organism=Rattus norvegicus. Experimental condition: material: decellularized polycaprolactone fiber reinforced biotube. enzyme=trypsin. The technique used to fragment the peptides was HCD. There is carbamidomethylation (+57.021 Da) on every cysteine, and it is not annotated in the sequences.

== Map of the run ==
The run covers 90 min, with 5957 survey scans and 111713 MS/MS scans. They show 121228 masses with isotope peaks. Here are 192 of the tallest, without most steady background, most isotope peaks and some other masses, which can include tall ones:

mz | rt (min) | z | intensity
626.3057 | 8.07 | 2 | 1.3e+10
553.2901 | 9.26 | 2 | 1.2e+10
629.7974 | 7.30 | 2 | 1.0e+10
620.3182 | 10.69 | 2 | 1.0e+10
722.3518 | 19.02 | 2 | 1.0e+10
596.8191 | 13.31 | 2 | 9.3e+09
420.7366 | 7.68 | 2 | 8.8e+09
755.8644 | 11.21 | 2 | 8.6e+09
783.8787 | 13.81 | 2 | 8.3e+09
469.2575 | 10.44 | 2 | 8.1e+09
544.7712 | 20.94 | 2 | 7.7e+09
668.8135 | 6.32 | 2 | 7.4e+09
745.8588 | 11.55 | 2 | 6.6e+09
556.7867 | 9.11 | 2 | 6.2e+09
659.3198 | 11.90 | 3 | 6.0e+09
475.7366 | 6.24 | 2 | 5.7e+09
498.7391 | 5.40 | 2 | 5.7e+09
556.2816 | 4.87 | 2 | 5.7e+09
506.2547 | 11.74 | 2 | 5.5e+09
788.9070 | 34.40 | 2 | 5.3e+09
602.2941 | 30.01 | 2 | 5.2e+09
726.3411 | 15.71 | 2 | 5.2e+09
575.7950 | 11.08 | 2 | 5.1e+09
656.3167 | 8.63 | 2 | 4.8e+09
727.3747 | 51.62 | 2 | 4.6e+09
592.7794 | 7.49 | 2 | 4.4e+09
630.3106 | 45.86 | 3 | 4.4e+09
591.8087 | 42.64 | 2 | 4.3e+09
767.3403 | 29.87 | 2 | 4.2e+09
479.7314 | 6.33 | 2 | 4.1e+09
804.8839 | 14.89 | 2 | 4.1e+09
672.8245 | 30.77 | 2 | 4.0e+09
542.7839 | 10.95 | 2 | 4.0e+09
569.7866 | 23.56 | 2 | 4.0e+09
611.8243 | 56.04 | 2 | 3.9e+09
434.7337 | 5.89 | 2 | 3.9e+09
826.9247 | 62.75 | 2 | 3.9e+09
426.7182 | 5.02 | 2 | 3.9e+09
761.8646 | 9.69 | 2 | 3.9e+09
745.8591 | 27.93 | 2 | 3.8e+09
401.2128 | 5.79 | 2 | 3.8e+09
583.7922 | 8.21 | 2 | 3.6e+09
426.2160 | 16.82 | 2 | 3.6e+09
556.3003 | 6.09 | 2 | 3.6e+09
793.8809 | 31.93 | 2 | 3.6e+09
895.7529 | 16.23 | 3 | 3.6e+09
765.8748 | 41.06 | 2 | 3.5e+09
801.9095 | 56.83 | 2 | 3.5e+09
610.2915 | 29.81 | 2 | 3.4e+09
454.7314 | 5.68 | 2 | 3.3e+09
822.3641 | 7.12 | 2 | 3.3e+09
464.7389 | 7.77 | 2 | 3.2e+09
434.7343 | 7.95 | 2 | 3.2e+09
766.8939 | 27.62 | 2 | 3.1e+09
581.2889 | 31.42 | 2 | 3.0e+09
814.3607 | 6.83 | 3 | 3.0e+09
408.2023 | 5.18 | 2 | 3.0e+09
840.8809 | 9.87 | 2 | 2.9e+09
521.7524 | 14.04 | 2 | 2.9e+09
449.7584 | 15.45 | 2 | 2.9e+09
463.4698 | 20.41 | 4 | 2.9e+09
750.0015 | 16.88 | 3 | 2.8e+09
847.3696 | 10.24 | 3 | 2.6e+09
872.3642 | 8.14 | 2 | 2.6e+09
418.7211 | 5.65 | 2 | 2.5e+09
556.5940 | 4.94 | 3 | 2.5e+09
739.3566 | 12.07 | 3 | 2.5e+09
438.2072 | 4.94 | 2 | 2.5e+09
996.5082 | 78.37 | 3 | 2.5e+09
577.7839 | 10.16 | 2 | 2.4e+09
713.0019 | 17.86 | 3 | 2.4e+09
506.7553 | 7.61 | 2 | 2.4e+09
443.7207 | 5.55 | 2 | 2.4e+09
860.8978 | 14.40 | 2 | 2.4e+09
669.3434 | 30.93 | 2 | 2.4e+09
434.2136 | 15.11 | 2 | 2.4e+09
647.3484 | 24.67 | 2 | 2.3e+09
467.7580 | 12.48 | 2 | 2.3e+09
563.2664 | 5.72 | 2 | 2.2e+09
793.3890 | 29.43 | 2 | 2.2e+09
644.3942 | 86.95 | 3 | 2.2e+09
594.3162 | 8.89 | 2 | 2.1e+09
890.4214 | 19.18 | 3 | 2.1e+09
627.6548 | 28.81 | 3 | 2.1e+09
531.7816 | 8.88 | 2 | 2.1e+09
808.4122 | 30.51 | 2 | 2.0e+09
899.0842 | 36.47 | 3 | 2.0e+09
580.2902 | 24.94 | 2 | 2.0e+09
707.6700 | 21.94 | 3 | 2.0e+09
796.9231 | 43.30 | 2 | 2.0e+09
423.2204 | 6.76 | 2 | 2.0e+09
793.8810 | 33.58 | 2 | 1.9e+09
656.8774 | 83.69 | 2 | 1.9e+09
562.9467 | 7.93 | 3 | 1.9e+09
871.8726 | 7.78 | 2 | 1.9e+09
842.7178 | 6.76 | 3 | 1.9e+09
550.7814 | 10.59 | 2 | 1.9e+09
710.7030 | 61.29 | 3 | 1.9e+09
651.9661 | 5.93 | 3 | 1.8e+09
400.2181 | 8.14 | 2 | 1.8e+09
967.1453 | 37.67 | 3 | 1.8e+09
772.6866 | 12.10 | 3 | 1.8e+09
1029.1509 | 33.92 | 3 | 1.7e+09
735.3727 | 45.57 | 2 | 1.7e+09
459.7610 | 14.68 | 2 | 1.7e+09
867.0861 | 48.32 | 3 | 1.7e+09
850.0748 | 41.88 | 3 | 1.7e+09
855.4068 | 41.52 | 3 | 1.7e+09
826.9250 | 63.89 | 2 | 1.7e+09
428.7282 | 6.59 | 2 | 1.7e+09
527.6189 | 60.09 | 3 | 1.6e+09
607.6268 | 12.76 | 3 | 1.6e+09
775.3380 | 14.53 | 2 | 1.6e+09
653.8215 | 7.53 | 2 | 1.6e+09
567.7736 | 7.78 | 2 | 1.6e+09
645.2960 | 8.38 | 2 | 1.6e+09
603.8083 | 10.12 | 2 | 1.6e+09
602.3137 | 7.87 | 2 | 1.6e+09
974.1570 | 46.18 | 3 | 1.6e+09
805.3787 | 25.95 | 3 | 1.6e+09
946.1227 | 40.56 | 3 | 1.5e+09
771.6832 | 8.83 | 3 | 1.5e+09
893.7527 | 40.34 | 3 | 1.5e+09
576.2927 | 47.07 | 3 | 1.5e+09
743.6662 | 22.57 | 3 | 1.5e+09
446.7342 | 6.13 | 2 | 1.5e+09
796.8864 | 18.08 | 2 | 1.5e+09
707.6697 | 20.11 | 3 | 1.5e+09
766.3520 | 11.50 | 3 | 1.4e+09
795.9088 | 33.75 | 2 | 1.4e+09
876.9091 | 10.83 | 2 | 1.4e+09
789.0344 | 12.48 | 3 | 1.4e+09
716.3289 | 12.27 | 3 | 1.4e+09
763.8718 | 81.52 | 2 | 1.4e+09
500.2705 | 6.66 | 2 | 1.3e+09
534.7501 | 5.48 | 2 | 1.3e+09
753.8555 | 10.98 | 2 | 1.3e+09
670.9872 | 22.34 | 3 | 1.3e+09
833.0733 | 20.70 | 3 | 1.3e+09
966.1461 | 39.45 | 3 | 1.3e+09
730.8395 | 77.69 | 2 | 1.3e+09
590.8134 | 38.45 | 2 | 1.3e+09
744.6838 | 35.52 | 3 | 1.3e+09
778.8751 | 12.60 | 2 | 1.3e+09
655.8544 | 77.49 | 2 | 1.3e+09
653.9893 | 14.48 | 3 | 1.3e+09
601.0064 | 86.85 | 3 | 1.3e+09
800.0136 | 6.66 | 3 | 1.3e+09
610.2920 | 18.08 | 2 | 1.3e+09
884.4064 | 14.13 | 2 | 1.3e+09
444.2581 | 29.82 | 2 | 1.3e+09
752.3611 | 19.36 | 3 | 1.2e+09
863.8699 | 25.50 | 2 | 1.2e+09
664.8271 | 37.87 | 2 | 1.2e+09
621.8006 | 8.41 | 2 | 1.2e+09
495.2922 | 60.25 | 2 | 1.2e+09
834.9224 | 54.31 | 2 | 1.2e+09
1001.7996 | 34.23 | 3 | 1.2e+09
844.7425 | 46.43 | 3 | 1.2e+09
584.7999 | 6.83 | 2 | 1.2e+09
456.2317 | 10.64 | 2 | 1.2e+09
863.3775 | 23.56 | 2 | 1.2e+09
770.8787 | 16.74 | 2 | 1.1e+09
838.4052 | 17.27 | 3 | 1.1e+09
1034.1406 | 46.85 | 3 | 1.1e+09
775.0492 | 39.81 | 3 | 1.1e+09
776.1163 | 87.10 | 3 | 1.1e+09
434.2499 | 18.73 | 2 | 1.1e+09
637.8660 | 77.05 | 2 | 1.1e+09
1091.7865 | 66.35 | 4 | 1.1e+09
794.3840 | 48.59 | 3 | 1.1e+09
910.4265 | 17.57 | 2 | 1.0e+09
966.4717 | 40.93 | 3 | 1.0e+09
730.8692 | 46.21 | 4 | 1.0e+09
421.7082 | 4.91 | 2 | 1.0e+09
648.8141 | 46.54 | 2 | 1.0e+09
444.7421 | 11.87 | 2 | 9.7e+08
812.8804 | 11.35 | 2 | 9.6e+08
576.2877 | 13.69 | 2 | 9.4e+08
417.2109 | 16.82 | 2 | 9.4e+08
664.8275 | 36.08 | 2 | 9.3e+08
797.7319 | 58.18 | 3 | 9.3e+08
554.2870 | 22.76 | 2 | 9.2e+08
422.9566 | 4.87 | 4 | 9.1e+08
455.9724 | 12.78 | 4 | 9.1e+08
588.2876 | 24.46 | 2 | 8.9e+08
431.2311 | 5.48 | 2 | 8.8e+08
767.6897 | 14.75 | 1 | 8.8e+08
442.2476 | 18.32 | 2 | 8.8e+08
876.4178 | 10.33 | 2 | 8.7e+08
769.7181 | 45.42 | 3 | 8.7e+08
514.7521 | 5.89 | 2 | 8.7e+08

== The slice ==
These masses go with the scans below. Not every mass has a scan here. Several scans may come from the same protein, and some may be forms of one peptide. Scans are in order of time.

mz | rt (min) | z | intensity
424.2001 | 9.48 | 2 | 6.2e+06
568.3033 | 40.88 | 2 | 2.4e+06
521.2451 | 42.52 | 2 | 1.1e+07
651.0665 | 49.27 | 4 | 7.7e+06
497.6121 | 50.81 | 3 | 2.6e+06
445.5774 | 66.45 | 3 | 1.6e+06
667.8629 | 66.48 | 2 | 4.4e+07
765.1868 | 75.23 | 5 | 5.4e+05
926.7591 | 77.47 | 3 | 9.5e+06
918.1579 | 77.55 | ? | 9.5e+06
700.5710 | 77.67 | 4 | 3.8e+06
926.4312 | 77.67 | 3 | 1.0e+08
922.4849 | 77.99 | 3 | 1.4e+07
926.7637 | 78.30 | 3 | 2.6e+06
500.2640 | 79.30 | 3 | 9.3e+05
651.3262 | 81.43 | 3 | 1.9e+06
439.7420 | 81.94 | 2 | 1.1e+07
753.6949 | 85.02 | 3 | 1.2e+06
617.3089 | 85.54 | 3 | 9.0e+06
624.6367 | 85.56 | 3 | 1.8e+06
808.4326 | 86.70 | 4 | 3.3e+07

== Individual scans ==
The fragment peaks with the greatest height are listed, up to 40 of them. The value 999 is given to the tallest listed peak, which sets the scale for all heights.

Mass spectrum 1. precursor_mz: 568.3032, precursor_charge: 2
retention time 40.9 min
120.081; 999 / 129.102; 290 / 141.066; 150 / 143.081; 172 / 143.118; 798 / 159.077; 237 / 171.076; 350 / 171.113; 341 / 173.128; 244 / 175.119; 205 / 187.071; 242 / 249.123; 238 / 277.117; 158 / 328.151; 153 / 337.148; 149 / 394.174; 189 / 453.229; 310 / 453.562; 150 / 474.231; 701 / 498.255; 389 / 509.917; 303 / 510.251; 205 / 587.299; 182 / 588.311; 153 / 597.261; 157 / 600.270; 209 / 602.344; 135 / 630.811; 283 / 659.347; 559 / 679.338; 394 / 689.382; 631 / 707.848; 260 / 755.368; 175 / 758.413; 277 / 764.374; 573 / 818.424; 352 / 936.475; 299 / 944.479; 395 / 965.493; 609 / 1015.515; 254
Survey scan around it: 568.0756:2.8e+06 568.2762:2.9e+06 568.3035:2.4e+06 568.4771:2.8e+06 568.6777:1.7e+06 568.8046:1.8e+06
Peak identities:
mz,ion
602.344,y5
689.382,y6
818.424,y7
965.493,y8
171.113,b2
129.102,y1-18
143.118,a2
120.081,immonium F
Proposed peptide: AVFESEVNLK (85%)

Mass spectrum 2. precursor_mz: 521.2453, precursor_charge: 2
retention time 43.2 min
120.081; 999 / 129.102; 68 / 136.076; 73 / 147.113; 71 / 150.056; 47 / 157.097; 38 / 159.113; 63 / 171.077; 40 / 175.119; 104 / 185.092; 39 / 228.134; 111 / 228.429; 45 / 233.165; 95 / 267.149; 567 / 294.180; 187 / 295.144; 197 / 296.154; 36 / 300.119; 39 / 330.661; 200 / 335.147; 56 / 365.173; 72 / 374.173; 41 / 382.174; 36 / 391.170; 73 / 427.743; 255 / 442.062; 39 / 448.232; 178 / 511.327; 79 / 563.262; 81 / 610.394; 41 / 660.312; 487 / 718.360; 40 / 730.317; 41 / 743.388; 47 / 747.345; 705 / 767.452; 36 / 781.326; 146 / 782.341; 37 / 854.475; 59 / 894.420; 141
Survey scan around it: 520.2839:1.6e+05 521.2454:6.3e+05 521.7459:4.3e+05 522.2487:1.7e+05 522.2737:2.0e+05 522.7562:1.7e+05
Peak identities:
mz,ion
175.119,y1
335.147,y2
448.232,y3
563.262,y4
660.312,y5
330.661,y5^2+
747.345,y6
374.173,y6^2+
894.420,y7
295.144,b2
382.174,b3
730.317,y6-17
365.173,y6-18^2+
267.149,a2
157.097,SP-28 internal
185.092,SP internal
300.119,SPD internal
120.081,immonium F
Proposed peptide: FFSPDICR (99%)

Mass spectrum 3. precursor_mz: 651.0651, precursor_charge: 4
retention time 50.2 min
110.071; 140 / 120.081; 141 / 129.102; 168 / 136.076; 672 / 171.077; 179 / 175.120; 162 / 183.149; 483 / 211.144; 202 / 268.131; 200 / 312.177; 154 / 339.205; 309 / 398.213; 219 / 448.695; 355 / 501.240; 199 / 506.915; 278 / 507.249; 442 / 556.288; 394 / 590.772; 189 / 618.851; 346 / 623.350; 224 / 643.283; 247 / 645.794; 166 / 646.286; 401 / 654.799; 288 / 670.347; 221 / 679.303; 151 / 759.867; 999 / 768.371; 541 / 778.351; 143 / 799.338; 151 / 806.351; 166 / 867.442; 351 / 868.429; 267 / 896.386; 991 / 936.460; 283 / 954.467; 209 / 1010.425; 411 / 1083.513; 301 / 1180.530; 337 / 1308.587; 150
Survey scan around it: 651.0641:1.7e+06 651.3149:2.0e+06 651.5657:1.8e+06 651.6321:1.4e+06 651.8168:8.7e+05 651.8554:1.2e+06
Peak identities:
mz,ion
175.120,y1
312.177,y2
799.338,y6
896.386,y7
448.695,y7^2+
1010.425,y8
1180.530,y10
590.772,y10^2+
1308.587,y11
654.799,y11^2+
759.867,y13^2+
506.915,y13^3+
398.213,b3
556.288,b5
768.371,b7
867.442,b8
954.467,b9
1083.513,b10
645.794,y11-18^2+
646.286,y11-17^2+
936.460,b9-18
183.149,PI-28 internal
211.144,PI internal
339.205,PIQ internal
623.350,PIQGLN internal
110.071,immonium H
120.081,immonium F
507.249,y13^3+ isotope
Proposed peptide: FLHASPDVSEPIQGLNPNEDEHR (99%)

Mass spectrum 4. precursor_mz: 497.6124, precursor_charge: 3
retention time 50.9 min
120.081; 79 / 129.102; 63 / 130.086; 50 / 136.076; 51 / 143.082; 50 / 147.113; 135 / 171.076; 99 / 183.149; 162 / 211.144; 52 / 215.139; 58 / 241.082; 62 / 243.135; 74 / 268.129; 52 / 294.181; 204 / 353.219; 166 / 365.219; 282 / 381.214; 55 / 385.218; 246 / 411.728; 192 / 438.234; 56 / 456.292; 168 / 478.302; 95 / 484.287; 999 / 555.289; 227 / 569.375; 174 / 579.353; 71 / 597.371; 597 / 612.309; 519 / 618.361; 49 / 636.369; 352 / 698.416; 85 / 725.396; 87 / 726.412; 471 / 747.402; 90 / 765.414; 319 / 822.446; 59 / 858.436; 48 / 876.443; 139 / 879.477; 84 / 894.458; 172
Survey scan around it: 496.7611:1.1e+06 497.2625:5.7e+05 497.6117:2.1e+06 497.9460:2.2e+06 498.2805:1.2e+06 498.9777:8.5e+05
Peak identities:
mz,ion
147.113,y1
294.181,y2
365.219,y3
478.302,y4
579.353,y5
636.369,y6
765.414,y7
894.458,y8
385.218,b3
484.287,b4
597.371,b5
726.412,b6
129.102,y1-18
130.086,y1-17
618.361,y6-18
747.402,y7-18
876.443,y8-18
456.292,a4
569.375,a5
698.416,a6
215.139,TI internal
243.135,LE internal
120.081,immonium F
Proposed peptide: REVVLEEGTIAFK (99%)

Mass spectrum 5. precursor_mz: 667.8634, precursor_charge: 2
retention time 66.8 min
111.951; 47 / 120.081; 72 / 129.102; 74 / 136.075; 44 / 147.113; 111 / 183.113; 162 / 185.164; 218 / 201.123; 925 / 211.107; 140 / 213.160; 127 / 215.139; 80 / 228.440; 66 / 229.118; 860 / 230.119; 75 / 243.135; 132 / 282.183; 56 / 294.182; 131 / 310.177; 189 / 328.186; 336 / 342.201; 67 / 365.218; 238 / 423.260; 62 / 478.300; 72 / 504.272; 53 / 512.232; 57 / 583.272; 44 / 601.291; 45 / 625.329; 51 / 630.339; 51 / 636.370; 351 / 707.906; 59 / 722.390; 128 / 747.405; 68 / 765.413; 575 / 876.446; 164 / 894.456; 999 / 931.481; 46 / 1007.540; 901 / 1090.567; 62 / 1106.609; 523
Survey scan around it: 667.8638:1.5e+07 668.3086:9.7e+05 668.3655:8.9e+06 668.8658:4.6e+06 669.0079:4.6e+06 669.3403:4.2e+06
Against scan 4, this peptide measures about 156.10 Da lighter. The peaks in common include that scan's y1, y2, y3, y4, y6, y7 and y8. Moved by the same mass: scan 4's b3 to 229.118 (b2 here), b4 to 328.186 (b3 here).
Peak identities:
mz,ion
147.113,y1
294.182,y2
365.218,y3
478.300,y4
636.370,y6
765.413,y7
894.456,y8
1007.540,y9
504.272,y9^2+
1106.609,y10
229.118,b2
328.186,b3
129.102,y1-18
747.405,y7-18
876.446,y8-18
211.107,b2-18
310.177,b3-18
423.260,b4-18
201.123,a2
185.164,VL-28 internal
213.160,VL internal
215.139,TI internal
243.135,LE internal
342.201,VLE internal
120.081,immonium F
Proposed peptide: EVVLEEGTIAFK (99%)

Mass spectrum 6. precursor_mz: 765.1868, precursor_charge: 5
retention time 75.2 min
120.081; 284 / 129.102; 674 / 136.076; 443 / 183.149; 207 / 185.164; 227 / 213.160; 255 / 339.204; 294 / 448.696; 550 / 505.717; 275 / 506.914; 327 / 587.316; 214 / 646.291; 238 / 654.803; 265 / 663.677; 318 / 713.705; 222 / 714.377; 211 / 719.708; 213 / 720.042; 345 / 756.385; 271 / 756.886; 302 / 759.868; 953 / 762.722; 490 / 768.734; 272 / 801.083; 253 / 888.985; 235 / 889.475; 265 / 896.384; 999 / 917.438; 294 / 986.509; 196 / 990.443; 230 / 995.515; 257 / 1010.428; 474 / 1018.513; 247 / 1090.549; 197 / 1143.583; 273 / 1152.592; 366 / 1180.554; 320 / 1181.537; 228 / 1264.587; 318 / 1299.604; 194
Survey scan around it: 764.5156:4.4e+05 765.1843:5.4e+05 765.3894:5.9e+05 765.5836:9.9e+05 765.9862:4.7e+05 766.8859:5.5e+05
Relative to scan 3, this peptide measures about 1220.67 Da heavier. Shared peaks include scan 3's y7, y7^2+, y8, y10, y11^2+, y13^2+ and y13^3+.
Peak identities:
mz,ion
896.384,y7
448.696,y7^2+
1010.428,y8
505.717,y8^2+
1180.554,y10
654.803,y11^2+
759.868,y13^2+
506.914,y13^3+
917.438,y16^2+
888.985,b16^2+
663.677,b18^3+
1152.592,b21^2+
768.734,b21^3+
801.083,b22^3+
646.291,y11-17^2+
986.509,b18-17^2+
1143.583,b21-18^2+
339.204,PIQ internal
120.081,immonium F
136.076,immonium Y
Proposed peptide: EGKPVYISLPHFLHASPDVSEPIQGLNPNEDEHR (60%)

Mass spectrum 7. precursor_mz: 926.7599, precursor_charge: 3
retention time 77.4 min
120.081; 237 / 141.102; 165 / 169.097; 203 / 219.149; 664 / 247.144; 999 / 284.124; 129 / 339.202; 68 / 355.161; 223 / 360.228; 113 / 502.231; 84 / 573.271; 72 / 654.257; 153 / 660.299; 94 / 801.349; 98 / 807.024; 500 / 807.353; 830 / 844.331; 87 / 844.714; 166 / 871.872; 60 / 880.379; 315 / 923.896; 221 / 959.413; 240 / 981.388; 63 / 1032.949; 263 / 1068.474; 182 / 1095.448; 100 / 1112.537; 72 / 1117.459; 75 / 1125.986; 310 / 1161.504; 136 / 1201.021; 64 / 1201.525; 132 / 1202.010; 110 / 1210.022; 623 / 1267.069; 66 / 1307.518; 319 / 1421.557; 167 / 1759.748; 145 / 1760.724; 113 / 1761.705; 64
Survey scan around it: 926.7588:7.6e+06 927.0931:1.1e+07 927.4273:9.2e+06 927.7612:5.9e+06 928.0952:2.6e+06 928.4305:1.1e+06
Peak identities:
mz,ion
844.331,y6
981.388,y7
1095.448,y8
1307.518,y10
654.257,y10^2+
1421.557,y11
1759.748,y14
880.379,y14^2+
923.896,y15^2+
959.413,y16^2+
1032.949,y17^2+
1068.474,y18^2+
1125.986,y19^2+
1161.504,y20^2+
1210.022,y21^2+
807.024,y21^3+
844.714,y22^3+
247.144,b2
360.228,b3
1201.525,b21^2+
871.872,y14-17^2+
1117.459,y19-17^2+
1201.021,y21-18^2+
219.149,a2
141.102,PA-28 internal
169.097,PA internal
284.124,PAN[+0.9840] internal
339.202,PLQ internal
355.161,PAN[+0.9840]A internal
502.231,PAN[+0.9840]AF internal
120.081,immonium F
807.353,y21^3+ isotope
Proposed peptide: FVLPAN[+0.9840]AFASPLQNPDNHCFCTEK (98%)

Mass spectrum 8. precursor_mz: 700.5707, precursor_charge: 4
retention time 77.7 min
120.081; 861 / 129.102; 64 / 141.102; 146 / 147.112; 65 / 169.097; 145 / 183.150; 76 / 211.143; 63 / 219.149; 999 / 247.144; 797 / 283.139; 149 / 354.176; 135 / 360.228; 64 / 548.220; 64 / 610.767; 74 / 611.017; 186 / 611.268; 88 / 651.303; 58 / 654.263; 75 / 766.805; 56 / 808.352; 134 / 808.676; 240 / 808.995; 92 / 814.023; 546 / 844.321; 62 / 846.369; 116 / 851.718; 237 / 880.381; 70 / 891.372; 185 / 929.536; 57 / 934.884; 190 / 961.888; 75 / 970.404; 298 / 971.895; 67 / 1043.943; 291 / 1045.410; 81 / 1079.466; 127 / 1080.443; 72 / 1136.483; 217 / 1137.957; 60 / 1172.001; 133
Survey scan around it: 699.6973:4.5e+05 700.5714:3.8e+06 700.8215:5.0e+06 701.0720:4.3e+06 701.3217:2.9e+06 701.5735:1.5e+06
Compared with scan 7, this peptide measures about 21.00 Da heavier. Shared peaks include scan 7's b2, b3 and y6. Moved by the same mass, divided by the ion's charge: scan 7's y19^2+ to 1136.483, y20^2+ to 1172.001, y21^3+ to 814.023, y22^3+ to 851.718.
Peak identities:
mz,ion
147.112,y1
844.321,y6
548.220,y8^2+
891.372,y14^2+
934.884,y15^2+
970.404,y16^2+
1043.943,y17^2+
1079.466,y18^2+
1136.483,y19^2+
1172.001,y20^2+
814.023,y21^3+
610.767,y21^4+
851.718,y22^3+
247.144,b2
360.228,b3
129.102,y1-18
961.888,y16-17^2+
219.149,a2
141.102,PA-28 internal
169.097,PA internal
183.150,LP-28 internal
211.143,LP internal
283.139,PAN internal
354.176,PANA internal
120.081,immonium F
611.017,y21^4+ isotope
611.268,y21^4+ 2nd isotope
Proposed peptide: FVLPANAFASPLQNPDNHCFCTEK + a sodium ion in place of a proton (+21.982 Da) (site open) (90%)

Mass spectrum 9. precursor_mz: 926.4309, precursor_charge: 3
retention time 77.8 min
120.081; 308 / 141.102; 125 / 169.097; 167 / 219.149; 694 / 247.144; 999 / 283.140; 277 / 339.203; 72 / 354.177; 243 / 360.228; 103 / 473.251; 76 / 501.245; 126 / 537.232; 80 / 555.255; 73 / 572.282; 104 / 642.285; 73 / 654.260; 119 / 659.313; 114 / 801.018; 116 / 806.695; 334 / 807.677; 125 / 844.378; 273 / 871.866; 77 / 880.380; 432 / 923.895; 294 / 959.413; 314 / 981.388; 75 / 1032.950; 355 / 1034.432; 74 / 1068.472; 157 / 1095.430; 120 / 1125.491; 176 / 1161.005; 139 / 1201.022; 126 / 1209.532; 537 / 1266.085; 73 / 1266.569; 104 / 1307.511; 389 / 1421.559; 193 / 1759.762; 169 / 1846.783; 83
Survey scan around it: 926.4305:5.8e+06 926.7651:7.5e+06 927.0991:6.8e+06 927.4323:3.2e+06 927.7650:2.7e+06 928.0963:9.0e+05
Compared with scan 7, this peptide measures about 0.99 Da lighter. Recurring here: scan 7's y10^2+, y11, y14, y14^2+, y15^2+, y16^2+, y17^2+ and y18^2+. Moved by the same mass, divided by the ion's charge: that scan's y19^2+ to 1125.491, y20^2+ to 1161.005, y21^2+ to 1209.532, y21^3+ to 806.695.
Peak identities:
mz,ion
537.232,y4
981.388,y7
1095.430,y8
1307.511,y10
654.260,y10^2+
1421.559,y11
1759.762,y14
880.380,y14^2+
1846.783,y15
923.895,y15^2+
959.413,y16^2+
1032.950,y17^2+
1068.472,y18^2+
1125.491,y19^2+
1161.005,y20^2+
1209.532,y21^2+
806.695,y21^3+
1266.085,y22^2+
247.144,b2
360.228,b3
871.866,y14-17^2+
1201.022,y21-17^2+
219.149,a2
141.102,PA-28 internal
169.097,PA internal
283.140,PAN internal
339.203,PLQ internal
354.177,PANA internal
501.245,PANAF internal
572.282,PANAFA internal
120.081,immonium F
Proposed peptide: FVLPANAFASPLQNPDNHCFCTEK (99%)

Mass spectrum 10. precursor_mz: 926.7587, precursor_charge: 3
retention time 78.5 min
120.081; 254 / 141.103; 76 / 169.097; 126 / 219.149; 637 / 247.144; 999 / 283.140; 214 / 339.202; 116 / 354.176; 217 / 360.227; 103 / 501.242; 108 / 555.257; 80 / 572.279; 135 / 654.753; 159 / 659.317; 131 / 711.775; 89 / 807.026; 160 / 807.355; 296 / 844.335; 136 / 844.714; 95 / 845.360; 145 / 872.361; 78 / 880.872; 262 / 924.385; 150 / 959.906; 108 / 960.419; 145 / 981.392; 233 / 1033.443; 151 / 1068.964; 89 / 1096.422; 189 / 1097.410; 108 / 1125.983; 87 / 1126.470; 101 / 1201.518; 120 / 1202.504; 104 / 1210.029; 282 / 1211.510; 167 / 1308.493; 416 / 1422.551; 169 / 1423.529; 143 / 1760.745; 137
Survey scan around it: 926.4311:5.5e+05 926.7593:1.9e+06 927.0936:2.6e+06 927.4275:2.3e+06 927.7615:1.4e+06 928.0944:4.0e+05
The same precursor as scan 7. A modification may sit on another residue here, which would move the fragments between the two sites. Shared peaks include that scan's b2, b3, y6, y7, y19^2+, y21^2+, y21^3+ and y22^3+.
Peak identities:
mz,ion
844.335,y6
981.392,y7
1096.422,y8
1308.493,y10
654.753,y10^2+
1422.551,y11
711.775,y11^2+
1760.745,y14
880.872,y14^2+
924.385,y15^2+
959.906,y16^2+
1033.443,y17^2+
1068.964,y18^2+
1125.983,y19^2+
1210.029,y21^2+
807.026,y21^3+
844.714,y22^3+
247.144,b2
360.227,b3
872.361,y14-17^2+
219.149,a2
141.103,PA-28 internal
169.097,PA internal
283.140,PAN internal
339.202,PLQ internal
354.176,PANA internal
501.242,PANAF internal
572.279,PANAFA internal
120.081,immonium F
807.355,y21^3+ isotope
Proposed peptide: FVLPANAFASPLQNPDN[+0.9840]HCFCTEK (98%)

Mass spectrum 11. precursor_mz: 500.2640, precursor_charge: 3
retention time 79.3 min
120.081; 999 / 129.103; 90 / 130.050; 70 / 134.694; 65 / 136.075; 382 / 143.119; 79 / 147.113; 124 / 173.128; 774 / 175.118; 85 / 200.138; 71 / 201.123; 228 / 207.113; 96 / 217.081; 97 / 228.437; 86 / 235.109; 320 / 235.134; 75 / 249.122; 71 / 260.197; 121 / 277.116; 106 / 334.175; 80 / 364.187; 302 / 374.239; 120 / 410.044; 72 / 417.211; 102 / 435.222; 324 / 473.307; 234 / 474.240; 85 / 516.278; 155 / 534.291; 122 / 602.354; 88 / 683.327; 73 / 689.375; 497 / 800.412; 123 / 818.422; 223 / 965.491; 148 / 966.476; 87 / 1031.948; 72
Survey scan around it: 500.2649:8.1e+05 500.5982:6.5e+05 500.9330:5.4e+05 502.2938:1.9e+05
Relative to scan 1, the neutral mass is about 363.18 Da heavier. The peaks in common include that scan's y5, y6, y7 and y8. Moved by the same mass: scan 1's b2 to 534.291 (b5 here).
Peak identities:
mz,ion
147.113,y1
260.197,y2
374.239,y3
473.307,y4
602.354,y5
689.375,y6
818.422,y7
965.491,y8
201.123,b2
364.187,b3
435.222,b4
534.291,b5
129.103,y1-18
800.412,y7-18
474.240,y8-18^2+
417.211,b4-18
516.278,b5-18
173.128,a2
207.113,YA-28 internal
217.081,ES internal
235.109,YA internal
249.122,FE-28 internal
277.116,FE internal
334.175,YAV internal
120.081,immonium F
136.075,immonium Y
Proposed peptide: SIYAVFESEVNLK (99%)

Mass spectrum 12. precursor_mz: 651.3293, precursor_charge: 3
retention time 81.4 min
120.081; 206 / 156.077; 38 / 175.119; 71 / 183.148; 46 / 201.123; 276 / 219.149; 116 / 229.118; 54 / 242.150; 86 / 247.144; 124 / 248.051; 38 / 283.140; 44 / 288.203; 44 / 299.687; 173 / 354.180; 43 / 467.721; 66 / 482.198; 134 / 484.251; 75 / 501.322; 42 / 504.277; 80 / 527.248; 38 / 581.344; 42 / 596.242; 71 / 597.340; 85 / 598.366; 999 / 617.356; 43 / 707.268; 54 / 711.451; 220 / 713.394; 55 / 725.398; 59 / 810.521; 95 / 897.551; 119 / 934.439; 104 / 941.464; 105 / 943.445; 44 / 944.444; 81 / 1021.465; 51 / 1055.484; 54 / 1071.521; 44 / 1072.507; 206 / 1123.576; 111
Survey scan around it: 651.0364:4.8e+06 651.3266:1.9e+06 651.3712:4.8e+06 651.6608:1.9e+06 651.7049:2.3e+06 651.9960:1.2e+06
Compared with scan 9, the neutral mass is about 825.30 Da lighter. Recurring here: scan 9's b2. Moved by the same mass, divided by the ion's charge: scan 9's y10 to 482.198 (y4 here), y11 to 596.242 (y5 here), y14 to 934.439 (y8 here), y14^2+ to 467.721 (y8^2+ here), y15 to 1021.465 (y9 here).
Peak identities:
mz,ion
156.077,y1
482.198,y4
596.242,y5
934.439,y8
467.721,y8^2+
1021.465,y9
247.144,b2
713.394,b7
707.268,y6-17
219.149,a2
283.140,PAN internal
354.180,PANA internal
120.081,immonium F
Proposed peptide: FVLPANAFASPLQNPDNH (90%)

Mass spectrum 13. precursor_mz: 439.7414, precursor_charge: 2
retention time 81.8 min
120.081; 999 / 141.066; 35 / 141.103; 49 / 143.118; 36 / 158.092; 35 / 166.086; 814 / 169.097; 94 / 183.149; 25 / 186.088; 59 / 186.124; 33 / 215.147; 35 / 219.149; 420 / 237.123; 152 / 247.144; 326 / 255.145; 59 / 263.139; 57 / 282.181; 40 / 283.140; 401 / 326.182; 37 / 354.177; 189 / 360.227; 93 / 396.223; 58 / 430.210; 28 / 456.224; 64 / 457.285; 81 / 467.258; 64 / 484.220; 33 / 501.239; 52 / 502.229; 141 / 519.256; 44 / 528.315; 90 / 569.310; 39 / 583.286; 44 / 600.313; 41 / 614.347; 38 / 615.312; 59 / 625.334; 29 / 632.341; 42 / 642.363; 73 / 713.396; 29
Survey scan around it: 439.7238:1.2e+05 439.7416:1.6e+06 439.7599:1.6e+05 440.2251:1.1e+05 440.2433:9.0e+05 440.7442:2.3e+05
Peak identities:
mz,ion
166.086,y1
237.123,y2
519.256,y5
632.341,y6
247.144,b2
360.227,b3
457.285,b4
528.315,b5
642.363,b6
713.396,b7
502.229,y5-17
615.312,y6-17
625.334,b6-17
219.149,a2
141.103,PA-28 internal
158.092,AN-28 internal
169.097,PA internal
186.088,AN internal
282.181,LPA internal
283.140,PAN internal
354.177,PANA internal
396.223,LPAN internal
120.081,immonium F
Proposed peptide: FVLPANAF (99%)

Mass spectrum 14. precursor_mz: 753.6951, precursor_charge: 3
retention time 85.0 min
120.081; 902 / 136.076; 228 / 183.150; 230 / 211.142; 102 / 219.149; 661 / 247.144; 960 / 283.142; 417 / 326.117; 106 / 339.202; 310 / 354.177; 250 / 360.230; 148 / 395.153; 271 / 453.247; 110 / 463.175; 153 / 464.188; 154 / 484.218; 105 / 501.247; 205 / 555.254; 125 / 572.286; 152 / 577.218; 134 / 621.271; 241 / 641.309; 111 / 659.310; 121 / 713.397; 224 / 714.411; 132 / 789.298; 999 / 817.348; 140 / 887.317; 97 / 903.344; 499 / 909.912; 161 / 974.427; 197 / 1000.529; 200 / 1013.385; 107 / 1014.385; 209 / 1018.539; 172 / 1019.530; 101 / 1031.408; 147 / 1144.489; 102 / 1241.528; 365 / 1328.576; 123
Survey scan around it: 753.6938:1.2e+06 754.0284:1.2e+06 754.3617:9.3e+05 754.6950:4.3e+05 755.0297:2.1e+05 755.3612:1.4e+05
Relative to scan 12, the neutral mass is about 307.10 Da heavier. Shared peaks include that scan's b2 and b7. Moved by the same mass, divided by the ion's charge: scan 12's y1 to 463.175 (y3 here), y4 to 789.298 (y6 here), y5 to 903.344 (y7 here), y8 to 1241.528 (y10 here), y8^2+ to 621.271 (y10^2+ here).
Peak identities:
mz,ion
326.117,y2
463.175,y3
577.218,y4
789.298,y6
395.153,y6^2+
903.344,y7
1031.408,y8
1144.489,y9
1241.528,y10
621.271,y10^2+
1328.576,y11
247.144,b2
360.230,b3
713.397,b7
1018.539,b10
1013.385,y8-18
1014.385,y8-17
1000.529,b10-18
219.149,a2
183.150,LP-28 internal
211.142,LP internal
283.142,PAN internal
339.202,PLQ internal
354.177,PANA internal
453.247,PLQN internal
464.188,PDNH internal
501.247,PANAF internal
572.286,PANAFA internal
120.081,immonium F
Proposed peptide: FVLPANAFASPLQNPDNHCF (99%)

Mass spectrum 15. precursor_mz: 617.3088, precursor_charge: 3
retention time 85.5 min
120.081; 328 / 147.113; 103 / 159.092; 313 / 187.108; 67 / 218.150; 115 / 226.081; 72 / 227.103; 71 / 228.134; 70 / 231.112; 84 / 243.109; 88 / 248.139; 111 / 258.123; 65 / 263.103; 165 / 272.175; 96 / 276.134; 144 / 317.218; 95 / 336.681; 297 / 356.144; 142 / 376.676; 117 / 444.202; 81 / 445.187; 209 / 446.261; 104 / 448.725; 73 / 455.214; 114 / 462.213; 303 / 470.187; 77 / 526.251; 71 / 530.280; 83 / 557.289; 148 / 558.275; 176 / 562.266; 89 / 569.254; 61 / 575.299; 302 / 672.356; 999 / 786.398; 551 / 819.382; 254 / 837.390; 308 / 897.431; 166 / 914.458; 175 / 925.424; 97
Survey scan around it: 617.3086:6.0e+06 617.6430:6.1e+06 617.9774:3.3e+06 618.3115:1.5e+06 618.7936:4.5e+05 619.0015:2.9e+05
Peak identities:
mz,ion
147.113,y1
218.150,y2
317.218,y3
446.261,y4
672.356,y6
336.681,y6^2+
786.398,y7
914.458,y8
276.134,b2
462.213,b3
575.299,b4
837.390,b6
897.431,y8-17
448.725,y8-18^2+
258.123,b2-18
444.202,b3-18
445.187,b3-17
557.289,b4-18
558.275,b4-17
819.382,b6-18
248.139,a2
227.103,PE internal
228.134,VQ internal
243.109,QN internal
263.103,FD internal
356.144,PEE internal
455.214,PEEV internal
470.187,NPEE internal
526.251,PEEVA internal
562.266,WIFD internal
120.081,immonium F
159.092,immonium W
Proposed peptide: QFWIFDVQNPEEVAK (99%)

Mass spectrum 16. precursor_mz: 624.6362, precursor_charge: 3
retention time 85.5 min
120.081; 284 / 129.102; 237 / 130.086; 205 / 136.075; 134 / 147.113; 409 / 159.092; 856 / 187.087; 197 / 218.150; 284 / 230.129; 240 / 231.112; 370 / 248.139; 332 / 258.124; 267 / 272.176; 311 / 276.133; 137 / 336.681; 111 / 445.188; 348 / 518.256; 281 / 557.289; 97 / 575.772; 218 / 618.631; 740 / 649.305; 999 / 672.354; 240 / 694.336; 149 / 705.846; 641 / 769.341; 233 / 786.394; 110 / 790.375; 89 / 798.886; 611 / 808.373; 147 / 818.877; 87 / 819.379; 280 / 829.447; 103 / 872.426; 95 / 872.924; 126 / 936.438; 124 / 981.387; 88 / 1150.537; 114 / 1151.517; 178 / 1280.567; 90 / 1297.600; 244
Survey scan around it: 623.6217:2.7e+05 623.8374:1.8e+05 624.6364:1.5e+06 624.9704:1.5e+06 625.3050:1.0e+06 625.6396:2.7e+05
Peak identities: no ion series assigned
Proposed peptide: no reliable match

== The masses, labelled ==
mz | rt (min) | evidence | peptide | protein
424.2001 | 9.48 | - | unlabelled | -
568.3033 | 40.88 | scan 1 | AVFESEVNLK | Cd36
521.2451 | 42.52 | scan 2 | FFSPDICR | a variant or close relative of Cd36
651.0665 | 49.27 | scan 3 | FLHASPDVSEPIQGLNPNEDEHR | a variant or close relative of Cd36
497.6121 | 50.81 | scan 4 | REVVLEEGTIAFK | Cd36
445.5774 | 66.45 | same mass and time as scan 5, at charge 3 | EVVLEEGTIAFK | Cd36
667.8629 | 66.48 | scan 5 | EVVLEEGTIAFK | Cd36
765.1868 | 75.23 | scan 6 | EGKPVYISLPHFLHASPDVSEPIQGLNPNEDEHR (uncertain) | a variant or close relative of Cd36, if the peptide is right
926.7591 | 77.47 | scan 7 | FVLPAN[+0.9840]AFASPLQNPDNHCFCTEK | Cd36
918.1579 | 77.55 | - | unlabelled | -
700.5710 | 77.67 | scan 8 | FVLPANAFASPLQNPDNHCFCTEK + a sodium ion in place of a proton (+21.982 Da) (site open) | Cd36
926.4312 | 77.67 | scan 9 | FVLPANAFASPLQNPDNHCFCTEK | Cd36
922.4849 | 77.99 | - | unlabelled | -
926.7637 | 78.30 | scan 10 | FVLPANAFASPLQNPDN[+0.9840]HCFCTEK | Cd36
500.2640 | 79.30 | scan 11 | SIYAVFESEVNLK | Cd36
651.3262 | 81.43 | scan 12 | FVLPANAFASPLQNPDNH | Cd36
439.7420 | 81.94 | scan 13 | FVLPANAF | Cd36
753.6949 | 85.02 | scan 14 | FVLPANAFASPLQNPDNHCF | Cd36
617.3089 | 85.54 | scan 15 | QFWIFDVQNPEEVAK | Cd36
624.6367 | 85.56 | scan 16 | unlabelled | -
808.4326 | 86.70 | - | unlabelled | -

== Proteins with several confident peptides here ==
- Scans 1, 2, 3, 4, 5, 7, 8, 9, 10, 11, 12, 13, 14 and 15: 11 peptides of Platelet glycoprotein 4 (Cd36, Q07969) or of its close relatives. Scan 6 may belong here too.